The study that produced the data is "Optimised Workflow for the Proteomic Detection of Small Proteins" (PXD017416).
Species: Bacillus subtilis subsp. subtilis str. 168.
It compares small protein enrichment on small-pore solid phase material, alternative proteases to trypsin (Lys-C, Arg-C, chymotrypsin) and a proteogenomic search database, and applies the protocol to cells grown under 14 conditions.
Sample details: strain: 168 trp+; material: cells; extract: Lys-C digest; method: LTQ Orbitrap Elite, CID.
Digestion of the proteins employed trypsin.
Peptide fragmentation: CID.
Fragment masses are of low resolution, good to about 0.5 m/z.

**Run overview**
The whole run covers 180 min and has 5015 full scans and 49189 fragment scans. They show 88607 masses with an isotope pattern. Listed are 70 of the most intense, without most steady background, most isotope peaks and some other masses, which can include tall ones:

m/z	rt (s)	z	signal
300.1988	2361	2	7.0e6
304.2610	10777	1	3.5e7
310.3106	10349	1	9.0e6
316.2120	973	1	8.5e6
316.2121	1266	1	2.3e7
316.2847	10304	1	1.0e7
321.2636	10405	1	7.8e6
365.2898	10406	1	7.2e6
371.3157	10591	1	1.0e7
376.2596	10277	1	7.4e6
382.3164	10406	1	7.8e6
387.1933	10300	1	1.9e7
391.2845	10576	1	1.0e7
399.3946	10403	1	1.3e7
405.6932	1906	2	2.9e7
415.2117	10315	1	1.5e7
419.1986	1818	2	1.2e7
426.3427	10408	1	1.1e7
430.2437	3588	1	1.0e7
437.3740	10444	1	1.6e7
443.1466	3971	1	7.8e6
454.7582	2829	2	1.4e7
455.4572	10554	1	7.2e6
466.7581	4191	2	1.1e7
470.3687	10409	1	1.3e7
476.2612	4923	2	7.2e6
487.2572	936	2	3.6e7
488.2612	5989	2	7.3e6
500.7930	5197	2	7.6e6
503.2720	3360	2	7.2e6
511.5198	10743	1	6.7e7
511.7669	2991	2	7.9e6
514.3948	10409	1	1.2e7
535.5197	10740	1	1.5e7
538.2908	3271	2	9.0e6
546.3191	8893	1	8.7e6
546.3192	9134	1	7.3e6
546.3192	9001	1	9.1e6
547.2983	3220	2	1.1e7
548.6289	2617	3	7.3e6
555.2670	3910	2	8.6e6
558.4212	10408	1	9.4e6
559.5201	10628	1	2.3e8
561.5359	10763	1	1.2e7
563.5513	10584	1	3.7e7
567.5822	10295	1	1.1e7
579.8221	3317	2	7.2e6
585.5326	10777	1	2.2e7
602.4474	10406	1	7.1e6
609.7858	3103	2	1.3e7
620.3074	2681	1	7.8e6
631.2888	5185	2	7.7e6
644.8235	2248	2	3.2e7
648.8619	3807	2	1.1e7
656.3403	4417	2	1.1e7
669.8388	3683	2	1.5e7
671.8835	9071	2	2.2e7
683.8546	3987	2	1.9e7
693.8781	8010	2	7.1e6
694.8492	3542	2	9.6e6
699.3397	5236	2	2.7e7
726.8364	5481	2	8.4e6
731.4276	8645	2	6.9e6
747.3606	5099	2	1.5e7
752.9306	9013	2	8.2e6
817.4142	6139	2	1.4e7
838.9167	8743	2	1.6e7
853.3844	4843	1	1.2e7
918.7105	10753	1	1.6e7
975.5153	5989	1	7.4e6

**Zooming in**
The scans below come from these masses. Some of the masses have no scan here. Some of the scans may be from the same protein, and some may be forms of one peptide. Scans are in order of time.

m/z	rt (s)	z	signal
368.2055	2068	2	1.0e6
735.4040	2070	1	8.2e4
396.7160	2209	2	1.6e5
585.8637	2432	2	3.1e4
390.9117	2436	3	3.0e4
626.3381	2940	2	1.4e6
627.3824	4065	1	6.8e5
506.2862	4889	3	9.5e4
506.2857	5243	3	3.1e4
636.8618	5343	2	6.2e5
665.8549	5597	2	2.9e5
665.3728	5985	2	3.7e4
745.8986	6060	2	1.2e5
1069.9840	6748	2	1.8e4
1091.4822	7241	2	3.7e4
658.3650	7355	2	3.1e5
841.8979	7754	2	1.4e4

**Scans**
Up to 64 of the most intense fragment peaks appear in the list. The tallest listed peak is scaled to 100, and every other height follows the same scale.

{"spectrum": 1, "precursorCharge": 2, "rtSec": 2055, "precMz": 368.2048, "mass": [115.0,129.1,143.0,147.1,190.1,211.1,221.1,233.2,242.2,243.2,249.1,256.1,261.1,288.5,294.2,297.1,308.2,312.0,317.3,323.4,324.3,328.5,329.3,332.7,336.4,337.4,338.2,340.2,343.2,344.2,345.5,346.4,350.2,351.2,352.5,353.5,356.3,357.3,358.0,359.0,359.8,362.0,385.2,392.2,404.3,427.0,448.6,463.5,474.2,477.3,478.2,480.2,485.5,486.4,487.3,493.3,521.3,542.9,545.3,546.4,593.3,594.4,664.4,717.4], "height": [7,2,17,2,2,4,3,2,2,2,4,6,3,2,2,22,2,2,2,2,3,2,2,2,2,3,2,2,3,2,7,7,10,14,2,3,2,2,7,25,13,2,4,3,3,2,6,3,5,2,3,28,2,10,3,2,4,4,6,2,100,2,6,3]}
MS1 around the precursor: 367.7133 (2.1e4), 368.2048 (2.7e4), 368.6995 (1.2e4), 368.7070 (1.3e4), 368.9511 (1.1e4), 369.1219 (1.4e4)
Best match: AAIEGFK
Match confidence: very high
Protein: ATP synthase subunit alpha (atpA, P37808)
Fragment assignments:
| m/z | ion |
|---|---|
| 593.3 | y5 |
| 480.2 | y4 |
| 359.0 | precursor-H2O²⁺ |
| 297.1 | y5²⁺ |
| 143.0 | b2 |
| 351.2 | y3 |
| 115.0 | a2 |
| 664.4 | y6 |
| 256.1 | b3 |
| 385.2 | b4 |
| 294.2 | y2 |
| 594.4 | y5 iso1 |
| 147.1 | y1 |
| 129.1 | y1-H2O |

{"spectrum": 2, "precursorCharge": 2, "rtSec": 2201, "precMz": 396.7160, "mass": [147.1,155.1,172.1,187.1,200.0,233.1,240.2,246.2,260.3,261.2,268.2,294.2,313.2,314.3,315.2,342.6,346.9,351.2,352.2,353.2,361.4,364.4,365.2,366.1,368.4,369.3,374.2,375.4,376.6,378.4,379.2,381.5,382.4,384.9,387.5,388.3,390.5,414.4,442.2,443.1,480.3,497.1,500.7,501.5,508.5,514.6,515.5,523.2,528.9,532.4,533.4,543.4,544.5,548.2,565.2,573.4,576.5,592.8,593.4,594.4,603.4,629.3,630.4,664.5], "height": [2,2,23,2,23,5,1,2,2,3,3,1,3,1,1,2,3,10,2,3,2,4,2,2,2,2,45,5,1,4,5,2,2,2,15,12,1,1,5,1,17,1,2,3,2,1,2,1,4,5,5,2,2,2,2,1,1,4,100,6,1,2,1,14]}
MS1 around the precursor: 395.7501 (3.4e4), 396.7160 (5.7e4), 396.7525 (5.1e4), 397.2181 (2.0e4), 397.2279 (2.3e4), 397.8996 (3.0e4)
Relative to scan 1, this peptide measures about 57.02 Da heavier. Recurring here: that scan's y1, y3, y4, y5 and y6. Moved by the same mass: that scan's b2 to 200.0, b3 to 313.2, b4 to 442.2.
Best match: (+57.02)-AAIEGFK
Match confidence: moderate
Protein: ATP synthase subunit alpha (atpA, P37808), if the peptide is right
Fragment assignments:
| m/z | ion |
|---|---|
| 593.4 | y5 |
| 172.1 | a2 |
| 200.0 | b2 |
| 480.3 | y4 |
| 387.5 | precursor-H2O²⁺ |
| 664.5 | y6 |
| 351.2 | y3 |
| 594.4 | y5 iso1 |
| 442.2 | b4 |
| 313.2 | b3 |
| 147.1 | y1 |
| 352.2 | y3 iso1 |
| 443.1 | b4 iso1 |

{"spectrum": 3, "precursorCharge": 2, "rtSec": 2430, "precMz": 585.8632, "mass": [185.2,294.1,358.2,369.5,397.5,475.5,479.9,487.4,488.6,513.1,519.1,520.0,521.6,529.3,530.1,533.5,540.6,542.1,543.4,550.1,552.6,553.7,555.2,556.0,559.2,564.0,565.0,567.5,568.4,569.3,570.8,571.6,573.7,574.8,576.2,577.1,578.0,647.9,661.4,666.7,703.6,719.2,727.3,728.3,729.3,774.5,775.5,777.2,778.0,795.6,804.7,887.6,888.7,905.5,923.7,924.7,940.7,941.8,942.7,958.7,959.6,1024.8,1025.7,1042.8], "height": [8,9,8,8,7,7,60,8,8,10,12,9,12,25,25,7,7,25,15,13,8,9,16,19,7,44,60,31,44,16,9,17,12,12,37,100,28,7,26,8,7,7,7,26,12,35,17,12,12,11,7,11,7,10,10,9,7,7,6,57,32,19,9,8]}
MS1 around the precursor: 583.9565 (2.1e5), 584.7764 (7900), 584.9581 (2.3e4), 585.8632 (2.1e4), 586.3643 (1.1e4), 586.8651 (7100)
Best match: IVAILREQTK
Match confidence: very high
Protein: SPbeta prophage-derived uncharacterized protein YokE (yokE, O32002)
Fragment assignments:
| m/z | ion |
|---|---|
| 577.1 | precursor-H2O²⁺ |
| 479.9 | y8²⁺ |
| 958.7 | y8 |
| 774.5 | y6 |
| 959.6 | y8 iso1 |
| 661.4 | y5 |
| 1024.8 | b9 |
| 775.5 | y6 iso1 |
| 795.6 | b7 |
| 887.6 | y7 |
| 923.7 | b8 |
| 905.5 | b8-H2O |
| 1025.7 | b9 iso1 |
| 666.7 | b6 |
| 358.2 | y3-H2O |
| 185.2 | a2 |
| 369.5 | a4 |
| 487.4 | y4-H2O |
| 397.5 | b4 |
| 888.7 | y7 iso1 |
| 941.8 | y8-NH3 |
| 940.7 | y8-H2O |

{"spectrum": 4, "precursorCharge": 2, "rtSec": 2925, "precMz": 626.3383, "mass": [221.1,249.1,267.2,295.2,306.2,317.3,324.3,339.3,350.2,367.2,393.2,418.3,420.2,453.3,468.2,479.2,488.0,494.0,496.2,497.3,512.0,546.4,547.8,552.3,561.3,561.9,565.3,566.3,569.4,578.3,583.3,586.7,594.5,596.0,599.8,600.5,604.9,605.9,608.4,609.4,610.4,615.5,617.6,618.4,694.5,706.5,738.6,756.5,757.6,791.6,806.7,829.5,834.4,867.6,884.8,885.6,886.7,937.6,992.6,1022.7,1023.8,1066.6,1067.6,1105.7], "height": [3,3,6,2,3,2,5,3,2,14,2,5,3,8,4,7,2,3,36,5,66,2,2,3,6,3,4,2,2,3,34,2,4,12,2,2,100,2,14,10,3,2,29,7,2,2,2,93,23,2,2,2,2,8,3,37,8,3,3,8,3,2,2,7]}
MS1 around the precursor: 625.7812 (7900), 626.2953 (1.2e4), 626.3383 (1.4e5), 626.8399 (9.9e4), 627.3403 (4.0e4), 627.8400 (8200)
Best match: (+43.01)-SVHEPLQTGIK
Match confidence: high
Protein: ATP synthase subunit alpha (atpA, P37808)
Fragment assignments:
| m/z | ion |
|---|---|
| 756.5 | y7 |
| 512.0 | y9²⁺ |
| 885.6 | y8 |
| 496.2 | b4 |
| 617.6 | precursor-H2O²⁺ |
| 757.6 | y7 iso1 |
| 367.2 | b3 |
| 886.7 | y8 iso1 |
| 867.6 | y8-H2O |
| 1022.7 | y9 |
| 1105.7 | b10 |
| 418.3 | y4 |
| 497.3 | b4 iso1 |
| 1023.8 | y9 iso1 |
| 339.3 | a3 |
| 992.6 | b9 |
| 317.3 | y3 |
| 834.4 | b7 |
| 546.4 | y5 |
| 738.6 | y7-H2O |
| 706.5 | b6 |

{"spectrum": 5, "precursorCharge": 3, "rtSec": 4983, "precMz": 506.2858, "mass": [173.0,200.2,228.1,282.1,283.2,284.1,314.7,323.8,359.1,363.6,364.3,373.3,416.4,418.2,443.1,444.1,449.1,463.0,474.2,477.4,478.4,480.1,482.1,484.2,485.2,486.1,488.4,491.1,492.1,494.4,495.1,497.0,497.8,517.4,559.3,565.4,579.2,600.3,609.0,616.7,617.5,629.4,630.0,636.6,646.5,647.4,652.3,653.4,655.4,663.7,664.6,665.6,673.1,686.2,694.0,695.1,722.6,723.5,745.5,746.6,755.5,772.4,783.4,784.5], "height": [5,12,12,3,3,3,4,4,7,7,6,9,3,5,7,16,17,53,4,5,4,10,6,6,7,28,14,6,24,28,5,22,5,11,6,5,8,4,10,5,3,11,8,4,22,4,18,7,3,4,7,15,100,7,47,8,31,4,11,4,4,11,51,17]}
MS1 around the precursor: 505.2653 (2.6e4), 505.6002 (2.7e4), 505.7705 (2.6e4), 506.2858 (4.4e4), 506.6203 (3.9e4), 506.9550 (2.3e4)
Best match: (+43.01)-ESTVRGVVETLRK
Match confidence: low
Protein: ATP synthase subunit alpha (atpA, P37808), if the peptide is right
Fragment assignments:
| m/z | ion |
|---|---|
| 673.1 | y12²⁺ |
| 646.5 | y5 |
| 449.1 | y12³⁺ |
| 517.4 | y4 |
| 772.4 | b7 |
| 629.4 | y5-NH3 or y11²⁺ |
| 745.5 | y6 |
| 373.3 | y6²⁺ |
| 579.2 | y10²⁺ |
| 173.0 | b1 |
| 647.4 | y5 iso1 |
| 746.6 | y6 iso1 |
| 655.4 | b6-H2O |
| 416.4 | y3 |

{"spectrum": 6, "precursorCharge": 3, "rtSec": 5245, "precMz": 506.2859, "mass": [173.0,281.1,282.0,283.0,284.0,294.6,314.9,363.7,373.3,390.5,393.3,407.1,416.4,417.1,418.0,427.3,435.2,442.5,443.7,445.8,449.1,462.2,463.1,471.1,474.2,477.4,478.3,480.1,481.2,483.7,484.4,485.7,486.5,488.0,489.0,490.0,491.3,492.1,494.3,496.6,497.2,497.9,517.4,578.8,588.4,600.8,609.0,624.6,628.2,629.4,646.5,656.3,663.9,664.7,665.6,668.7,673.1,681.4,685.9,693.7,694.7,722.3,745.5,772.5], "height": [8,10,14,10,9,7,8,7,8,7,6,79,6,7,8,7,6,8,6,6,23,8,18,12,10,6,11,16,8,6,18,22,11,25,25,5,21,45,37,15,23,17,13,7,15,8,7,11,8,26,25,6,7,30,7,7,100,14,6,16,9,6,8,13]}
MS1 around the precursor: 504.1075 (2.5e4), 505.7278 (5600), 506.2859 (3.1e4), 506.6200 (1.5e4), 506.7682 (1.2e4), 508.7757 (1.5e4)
Best match: (+43.01)-ESTVRGVVETLRK
Match confidence: moderate
Protein: ATP synthase subunit alpha (atpA, P37808), if the peptide is right
Fragment assignments:
| m/z | ion |
|---|---|
| 673.1 | y12²⁺ |
| 629.4 | y11²⁺ or y5-NH3 |
| 646.5 | y5 |
| 772.5 | b7 |
| 517.4 | y4 |
| 745.5 | y6 |
| 173.0 | b1 |
| 373.3 | y6²⁺ |
| 416.4 | y3 |
| 685.9 | b12²⁺ |

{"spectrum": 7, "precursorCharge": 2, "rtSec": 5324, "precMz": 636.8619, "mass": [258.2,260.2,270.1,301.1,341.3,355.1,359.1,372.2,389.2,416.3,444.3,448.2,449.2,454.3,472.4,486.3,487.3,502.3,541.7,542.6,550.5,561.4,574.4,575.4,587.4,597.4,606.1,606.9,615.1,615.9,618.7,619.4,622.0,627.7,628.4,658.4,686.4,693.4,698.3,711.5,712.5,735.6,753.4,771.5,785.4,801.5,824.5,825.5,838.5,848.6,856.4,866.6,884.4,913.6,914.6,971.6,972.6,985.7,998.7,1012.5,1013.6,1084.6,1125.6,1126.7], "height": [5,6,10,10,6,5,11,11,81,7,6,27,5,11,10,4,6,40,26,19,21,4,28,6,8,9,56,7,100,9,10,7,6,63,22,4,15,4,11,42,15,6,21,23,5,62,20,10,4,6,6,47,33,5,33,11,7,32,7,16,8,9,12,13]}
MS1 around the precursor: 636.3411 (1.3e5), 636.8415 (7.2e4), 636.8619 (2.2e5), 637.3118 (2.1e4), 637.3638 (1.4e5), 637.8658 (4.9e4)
Best match: TSVAIDAILNQK
Match confidence: very high
Protein: ATP synthase subunit alpha (atpA, P37808)
Fragment assignments:
| m/z | ion |
|---|---|
| 389.2 | y3 |
| 627.7 | precursor-H2O²⁺ |
| 801.5 | y7 |
| 866.6 | b9-H2O |
| 502.3 | y4 |
| 914.6 | y8 |
| 884.4 | b9 |
| 985.7 | y9 |
| 771.5 | b8 |
| 753.4 | b8-H2O |
| 686.4 | y6 |
| 1126.7 | b11 |
| 372.2 | y3-NH3 |
| 359.1 | b4 |
| 454.3 | b5-H2O |
| 270.1 | b3-H2O |
| 472.4 | b5 |
| 1084.6 | y10 |
| 597.4 | y5-H2O |
| 587.4 | b6 |
| 998.7 | b10 |
| 444.3 | a5 |
| 260.2 | a3 |
| 341.3 | b4-H2O |
| 258.2 | y2-NH3 |
| 658.4 | b7 |

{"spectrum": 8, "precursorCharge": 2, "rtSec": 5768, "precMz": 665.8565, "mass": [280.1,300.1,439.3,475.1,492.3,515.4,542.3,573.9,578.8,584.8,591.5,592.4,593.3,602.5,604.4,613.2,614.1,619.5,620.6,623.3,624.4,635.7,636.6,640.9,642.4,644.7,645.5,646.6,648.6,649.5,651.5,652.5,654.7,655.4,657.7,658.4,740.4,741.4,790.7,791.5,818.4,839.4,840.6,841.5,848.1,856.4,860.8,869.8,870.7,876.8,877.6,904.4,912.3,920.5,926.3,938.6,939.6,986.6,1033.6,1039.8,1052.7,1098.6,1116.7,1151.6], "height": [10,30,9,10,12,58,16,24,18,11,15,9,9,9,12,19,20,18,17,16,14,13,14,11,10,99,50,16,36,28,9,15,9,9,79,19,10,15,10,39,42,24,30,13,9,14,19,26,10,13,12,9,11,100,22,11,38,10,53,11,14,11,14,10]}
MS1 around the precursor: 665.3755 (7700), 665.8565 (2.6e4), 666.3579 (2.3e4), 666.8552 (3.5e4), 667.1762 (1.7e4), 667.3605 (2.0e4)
Best match: (+43.01)-HVLVVYDDLSK
Match confidence: high
Protein: ATP synthase subunit alpha (atpA, P37808)
Fragment assignments:
| m/z | ion |
|---|---|
| 657.7 | precursor-NH3²⁺ |
| 839.4 | y7 |
| 591.5 | b5 |
| 492.3 | b4 |
| 938.6 | y8 |
| 280.1 | b2 |
| 740.4 | y6 |

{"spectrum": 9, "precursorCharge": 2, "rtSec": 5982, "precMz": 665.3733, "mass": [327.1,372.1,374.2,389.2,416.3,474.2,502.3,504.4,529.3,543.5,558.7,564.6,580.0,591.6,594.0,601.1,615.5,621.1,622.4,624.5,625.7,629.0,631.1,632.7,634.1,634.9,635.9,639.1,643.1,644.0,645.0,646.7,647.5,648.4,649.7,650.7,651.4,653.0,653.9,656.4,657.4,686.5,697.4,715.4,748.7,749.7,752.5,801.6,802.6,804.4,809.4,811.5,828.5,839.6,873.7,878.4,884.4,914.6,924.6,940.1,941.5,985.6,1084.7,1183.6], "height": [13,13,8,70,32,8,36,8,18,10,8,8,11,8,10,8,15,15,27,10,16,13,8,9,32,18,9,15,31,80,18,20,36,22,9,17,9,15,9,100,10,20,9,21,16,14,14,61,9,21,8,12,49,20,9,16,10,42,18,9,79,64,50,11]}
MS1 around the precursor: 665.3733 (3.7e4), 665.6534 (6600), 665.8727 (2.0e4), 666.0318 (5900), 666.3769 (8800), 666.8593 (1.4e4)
Compared with scan 7, this peptide measures about 57.02 Da heavier. Recurring here: that scan's y3, y4, y6, y7, y8, y9 and y10. Shifted by that mass: scan 7's b4 to 416.3, b5 to 529.3, b7 to 715.4, b8 to 828.5, b9 to 941.5.
Best match: (+57.02)-TSVAIDAILNQK
Match confidence: moderate
Protein: ATP synthase subunit alpha (atpA, P37808), if the peptide is right
Fragment assignments:
| m/z | ion |
|---|---|
| 656.4 | precursor-H2O²⁺ |
| 941.5 | b9 |
| 389.2 | y3 |
| 985.6 | y9 |
| 801.6 | y7 |
| 1084.7 | y10 |
| 828.5 | b8 |
| 914.6 | y8 |
| 502.3 | y4 |
| 416.3 | b4 |
| 715.4 | b7 |
| 686.5 | y6 |
| 529.3 | b5 |
| 615.5 | y5 |
| 372.1 | y3-NH3 |
| 327.1 | b3-H2O |
| 1183.6 | b11 |
| 802.6 | y7 iso1 |
| 697.4 | b7-H2O |

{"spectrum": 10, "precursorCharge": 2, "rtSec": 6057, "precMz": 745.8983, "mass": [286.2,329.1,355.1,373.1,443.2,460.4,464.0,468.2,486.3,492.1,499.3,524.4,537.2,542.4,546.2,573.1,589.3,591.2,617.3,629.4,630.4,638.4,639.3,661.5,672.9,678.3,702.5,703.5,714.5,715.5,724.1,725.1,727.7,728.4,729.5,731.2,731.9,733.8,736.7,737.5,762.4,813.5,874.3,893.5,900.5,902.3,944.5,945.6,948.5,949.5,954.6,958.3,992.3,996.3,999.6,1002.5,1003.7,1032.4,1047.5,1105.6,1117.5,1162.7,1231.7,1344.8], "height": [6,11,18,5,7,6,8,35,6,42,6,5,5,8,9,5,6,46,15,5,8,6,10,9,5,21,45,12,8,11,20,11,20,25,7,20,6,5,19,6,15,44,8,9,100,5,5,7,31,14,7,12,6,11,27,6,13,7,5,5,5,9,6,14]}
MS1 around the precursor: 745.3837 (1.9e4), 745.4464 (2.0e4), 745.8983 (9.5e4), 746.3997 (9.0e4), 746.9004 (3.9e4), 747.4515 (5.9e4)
Best match: (+43.01)-GIDYVSPVASAQIK
Match confidence: high
Protein: 3-phosphoshikimate 1-carboxyvinyltransferase (aroA, P20691)
Fragment assignments:
| m/z | ion |
|---|---|
| 900.5 | y9 |
| 591.2 | b5 |
| 813.5 | y8 |
| 492.1 | b4 |
| 999.6 | y10 |
| 678.3 | b6 |
| 736.7 | precursor-H2O²⁺ |
| 617.3 | y6 |
| 1344.8 | b13 |
| 329.1 | b3 |
| 639.3 | y12²⁺ |
| 546.2 | y5 |
| 1162.7 | y11 |
| 874.3 | b8 |
| 630.4 | y12-H2O²⁺ |
| 1032.4 | b10 |
| 1231.7 | b12 |

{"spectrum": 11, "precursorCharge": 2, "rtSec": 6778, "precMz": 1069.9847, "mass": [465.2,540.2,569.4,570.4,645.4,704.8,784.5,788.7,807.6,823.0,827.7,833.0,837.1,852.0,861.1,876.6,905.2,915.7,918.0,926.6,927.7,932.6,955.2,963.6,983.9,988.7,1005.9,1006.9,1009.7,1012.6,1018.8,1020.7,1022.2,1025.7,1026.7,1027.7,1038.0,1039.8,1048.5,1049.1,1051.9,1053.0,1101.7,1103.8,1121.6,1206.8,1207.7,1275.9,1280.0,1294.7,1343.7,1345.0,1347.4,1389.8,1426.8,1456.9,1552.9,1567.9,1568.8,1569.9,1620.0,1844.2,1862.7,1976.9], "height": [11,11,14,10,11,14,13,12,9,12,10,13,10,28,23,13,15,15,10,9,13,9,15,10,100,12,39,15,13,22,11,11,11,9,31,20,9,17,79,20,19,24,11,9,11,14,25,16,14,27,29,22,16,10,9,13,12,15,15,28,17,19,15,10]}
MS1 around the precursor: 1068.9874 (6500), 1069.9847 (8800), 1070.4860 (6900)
Best match: DSSETYLHSTDDLNDWIK
Match confidence: very high
Protein: Uncharacterized protein YxzC (yxzC, O32286)
Fragment assignments:
| m/z | ion |
|---|---|
| 1343.7 | y11 |
| 861.1 | y14²⁺ |
| 1012.6 | y17²⁺ |
| 1620.0 | y13 |
| 1862.7 | b16-NH3 |
| 1206.8 | y10 |
| 1456.9 | y12 |
| 1121.6 | b10 |

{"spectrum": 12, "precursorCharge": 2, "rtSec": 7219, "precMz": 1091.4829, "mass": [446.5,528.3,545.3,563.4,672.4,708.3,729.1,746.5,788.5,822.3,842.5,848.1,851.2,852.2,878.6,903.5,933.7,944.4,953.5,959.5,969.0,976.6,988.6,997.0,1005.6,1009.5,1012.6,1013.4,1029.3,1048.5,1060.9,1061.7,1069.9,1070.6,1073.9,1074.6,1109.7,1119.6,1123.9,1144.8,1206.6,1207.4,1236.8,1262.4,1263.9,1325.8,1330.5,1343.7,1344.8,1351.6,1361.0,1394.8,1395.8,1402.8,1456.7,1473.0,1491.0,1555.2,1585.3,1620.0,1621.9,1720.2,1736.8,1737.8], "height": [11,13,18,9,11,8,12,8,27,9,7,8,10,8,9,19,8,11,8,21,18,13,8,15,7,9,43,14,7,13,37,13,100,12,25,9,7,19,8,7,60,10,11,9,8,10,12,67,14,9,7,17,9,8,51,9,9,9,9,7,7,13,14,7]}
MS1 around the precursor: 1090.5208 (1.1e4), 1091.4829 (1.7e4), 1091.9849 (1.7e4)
Compared with scan 11, this peptide measures about 43.00 Da heavier. The peaks in common include scan 11's y10, y11, y12, y13 and y17²⁺.
Best match: (+43.01)-DSSETYLHSTDDLNDWIK
Match confidence: moderate
Protein: Uncharacterized protein YxzC (yxzC, O32286), if the peptide is right
Fragment assignments:
| m/z | ion |
|---|---|
| 1343.7 | y11 |
| 1206.6 | y10 |
| 1456.7 | y12 |
| 1012.6 | y17²⁺ |
| 788.5 | y6 |
| 903.5 | y7 |
| 1119.6 | y9 |
| 545.3 | b5-H2O |
| 969.0 | y16²⁺ |
| 1344.8 | y11 iso1 |
| 1736.8 | b15 |
| 976.6 | b8 |
| 729.1 | y12²⁺ |
| 672.4 | y11²⁺ |
| 1207.4 | y10 iso1 |
| 822.3 | b7-NH3 |
| 563.4 | b5 |
| 708.3 | b6-H2O |
| 1737.8 | b15 iso1 |
| 1621.9 | b14 |
| 1620.0 | y13 |

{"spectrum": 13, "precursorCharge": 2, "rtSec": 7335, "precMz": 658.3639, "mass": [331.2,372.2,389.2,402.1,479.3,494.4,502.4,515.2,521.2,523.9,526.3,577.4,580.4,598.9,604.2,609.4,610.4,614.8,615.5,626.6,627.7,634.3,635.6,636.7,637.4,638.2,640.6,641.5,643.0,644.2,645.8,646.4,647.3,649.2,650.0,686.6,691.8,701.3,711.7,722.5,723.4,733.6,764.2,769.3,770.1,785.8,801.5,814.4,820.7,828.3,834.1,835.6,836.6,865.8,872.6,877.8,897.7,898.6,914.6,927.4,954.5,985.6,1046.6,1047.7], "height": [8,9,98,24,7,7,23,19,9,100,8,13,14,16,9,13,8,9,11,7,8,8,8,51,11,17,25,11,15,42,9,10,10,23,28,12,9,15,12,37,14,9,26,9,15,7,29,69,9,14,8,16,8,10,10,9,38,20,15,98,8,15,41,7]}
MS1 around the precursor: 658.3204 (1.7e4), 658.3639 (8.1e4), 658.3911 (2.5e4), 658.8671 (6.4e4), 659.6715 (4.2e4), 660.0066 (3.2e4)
Against scan 7, this peptide measures about 43.00 Da heavier. Recurring here: scan 7's y3, y4, y7, y8 and y9. Moved by the same mass: that scan's b4 to 402.1, b5 to 515.2, b7 to 701.3, b8 to 814.4, b9 to 927.4.
Best match: (+43.01)-TSVAIDAILNQK
Match confidence: high
Protein: ATP synthase subunit alpha (atpA, P37808)
Fragment assignments:
| m/z | ion |
|---|---|
| 927.4 | b9 |
| 389.2 | y3 |
| 814.4 | b8 |
| 801.5 | y7 |
| 402.1 | b4 |
| 649.2 | precursor-H2O²⁺ |
| 502.4 | y4 |
| 515.2 | b5 |
| 914.6 | y8 |
| 701.3 | b7 |
| 985.6 | y9 |
| 331.2 | b3 |

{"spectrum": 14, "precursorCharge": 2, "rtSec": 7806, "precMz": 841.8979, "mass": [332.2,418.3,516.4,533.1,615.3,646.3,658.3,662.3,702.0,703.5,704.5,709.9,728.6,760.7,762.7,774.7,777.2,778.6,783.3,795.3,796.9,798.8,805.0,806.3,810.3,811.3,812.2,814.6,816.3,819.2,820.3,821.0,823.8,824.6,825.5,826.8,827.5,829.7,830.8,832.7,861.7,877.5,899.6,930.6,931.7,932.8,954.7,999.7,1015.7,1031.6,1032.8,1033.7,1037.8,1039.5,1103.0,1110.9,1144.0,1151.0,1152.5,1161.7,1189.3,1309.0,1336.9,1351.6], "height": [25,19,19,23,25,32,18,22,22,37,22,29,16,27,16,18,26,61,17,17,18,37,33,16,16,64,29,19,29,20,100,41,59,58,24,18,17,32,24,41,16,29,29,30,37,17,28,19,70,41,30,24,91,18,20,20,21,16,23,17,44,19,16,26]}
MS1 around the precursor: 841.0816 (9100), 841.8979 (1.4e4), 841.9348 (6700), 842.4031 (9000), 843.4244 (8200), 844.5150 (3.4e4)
Best match: (+43.01)-DQDMIC(+57.02)VYVAIGQK
Match confidence: moderate
Protein: ATP synthase subunit alpha (atpA, P37808), if the peptide is right
Fragment assignments:
| m/z | ion |
|---|---|
| 1037.8 | y9 |
| 778.6 | y7 |
| 832.7 | precursor-H2O²⁺ |
| 646.3 | b5 |
| 877.5 | y8 |
| 1351.6 | b11 |
| 615.3 | y6 |
| 332.2 | y3 |
| 533.1 | b4 |
| 516.4 | y5 |
| 806.3 | b6 |

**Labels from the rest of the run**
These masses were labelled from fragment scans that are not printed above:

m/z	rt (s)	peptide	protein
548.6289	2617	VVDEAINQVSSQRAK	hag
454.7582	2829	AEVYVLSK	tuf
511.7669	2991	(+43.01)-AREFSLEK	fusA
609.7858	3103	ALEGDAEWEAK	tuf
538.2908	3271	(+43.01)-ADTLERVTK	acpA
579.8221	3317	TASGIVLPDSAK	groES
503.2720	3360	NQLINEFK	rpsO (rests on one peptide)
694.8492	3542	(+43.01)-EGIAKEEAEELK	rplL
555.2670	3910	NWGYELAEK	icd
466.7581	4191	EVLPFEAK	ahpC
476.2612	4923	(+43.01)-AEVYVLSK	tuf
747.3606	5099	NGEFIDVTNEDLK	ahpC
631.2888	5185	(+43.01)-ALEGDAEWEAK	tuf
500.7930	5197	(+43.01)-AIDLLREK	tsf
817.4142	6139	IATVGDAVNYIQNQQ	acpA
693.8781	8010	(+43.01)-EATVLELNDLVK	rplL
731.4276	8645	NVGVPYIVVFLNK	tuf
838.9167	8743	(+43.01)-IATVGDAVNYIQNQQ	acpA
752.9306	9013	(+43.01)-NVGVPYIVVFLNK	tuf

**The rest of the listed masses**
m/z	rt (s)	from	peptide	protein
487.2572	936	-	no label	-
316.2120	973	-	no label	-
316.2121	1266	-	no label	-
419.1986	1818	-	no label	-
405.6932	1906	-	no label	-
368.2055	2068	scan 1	AAIEGFK	atpA
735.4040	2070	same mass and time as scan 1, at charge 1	AAIEGFK	atpA
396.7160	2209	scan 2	(+57.02)-AAIEGFK (uncertain)	atpA, if the peptide is right
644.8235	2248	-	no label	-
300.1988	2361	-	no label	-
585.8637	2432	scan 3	IVAILREQTK	yokE
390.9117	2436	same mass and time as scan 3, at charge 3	IVAILREQTK	yokE
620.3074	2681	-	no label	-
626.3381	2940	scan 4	(+43.01)-SVHEPLQTGIK	atpA
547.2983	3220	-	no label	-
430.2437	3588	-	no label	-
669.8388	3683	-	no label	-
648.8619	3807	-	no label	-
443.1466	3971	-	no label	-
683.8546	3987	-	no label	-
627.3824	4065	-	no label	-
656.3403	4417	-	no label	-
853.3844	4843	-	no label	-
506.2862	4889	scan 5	(+43.01)-ESTVRGVVETLRK (uncertain)	atpA, if the peptide is right
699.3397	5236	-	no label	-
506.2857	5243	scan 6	(+43.01)-ESTVRGVVETLRK (uncertain)	atpA, if the peptide is right
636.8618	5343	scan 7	TSVAIDAILNQK	atpA
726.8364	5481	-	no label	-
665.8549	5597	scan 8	(+43.01)-HVLVVYDDLSK	atpA
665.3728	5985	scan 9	(+57.02)-TSVAIDAILNQK (uncertain)	atpA, if the peptide is right
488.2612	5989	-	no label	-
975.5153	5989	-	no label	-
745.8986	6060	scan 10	(+43.01)-GIDYVSPVASAQIK	aroA
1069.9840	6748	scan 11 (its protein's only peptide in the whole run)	DSSETYLHSTDDLNDWIK	yxzC (rests on one peptide)
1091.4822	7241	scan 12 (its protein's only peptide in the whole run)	(+43.01)-DSSETYLHSTDDLNDWIK (uncertain)	yxzC, if the peptide is right (rests on one peptide)
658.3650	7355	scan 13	(+43.01)-TSVAIDAILNQK	atpA
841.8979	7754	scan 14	(+43.01)-DQDMIC(+57.02)VYVAIGQK (uncertain)	atpA, if the peptide is right
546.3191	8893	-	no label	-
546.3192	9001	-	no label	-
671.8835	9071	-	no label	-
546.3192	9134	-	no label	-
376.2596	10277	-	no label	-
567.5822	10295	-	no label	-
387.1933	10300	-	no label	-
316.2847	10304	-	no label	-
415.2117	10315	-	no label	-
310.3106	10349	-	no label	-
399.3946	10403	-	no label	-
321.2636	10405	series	likely an ethoxylated polymer, in a series with steps of C2H4O	-
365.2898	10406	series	likely an ethoxylated polymer, in a series with steps of C2H4O	-
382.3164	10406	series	likely an ethoxylated polymer, in a series with steps of C2H4O	-
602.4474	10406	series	likely an ethoxylated polymer, in a series with steps of C2H4O	-
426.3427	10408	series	likely an ethoxylated polymer, in a series with steps of C2H4O	-
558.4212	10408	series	likely an ethoxylated polymer, in a series with steps of C2H4O	-
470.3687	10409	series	likely an ethoxylated polymer, in a series with steps of C2H4O	-
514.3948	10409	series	likely an ethoxylated polymer, in a series with steps of C2H4O	-
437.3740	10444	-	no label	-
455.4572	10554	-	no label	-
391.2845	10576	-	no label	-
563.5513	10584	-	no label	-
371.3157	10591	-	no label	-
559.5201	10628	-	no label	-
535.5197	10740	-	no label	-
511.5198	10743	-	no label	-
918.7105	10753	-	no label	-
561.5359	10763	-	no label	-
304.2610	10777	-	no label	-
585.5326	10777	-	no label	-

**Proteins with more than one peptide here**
- Scans 1, 4, 7, 8 and 13: 4 peptides of ATP synthase subunit alpha (atpA, P37808). These scans cover residues 141-151, 176-187, 255-265 and 489-495 of its 502 residues. Scans 2, 5, 6, 9 and 14 may belong here too.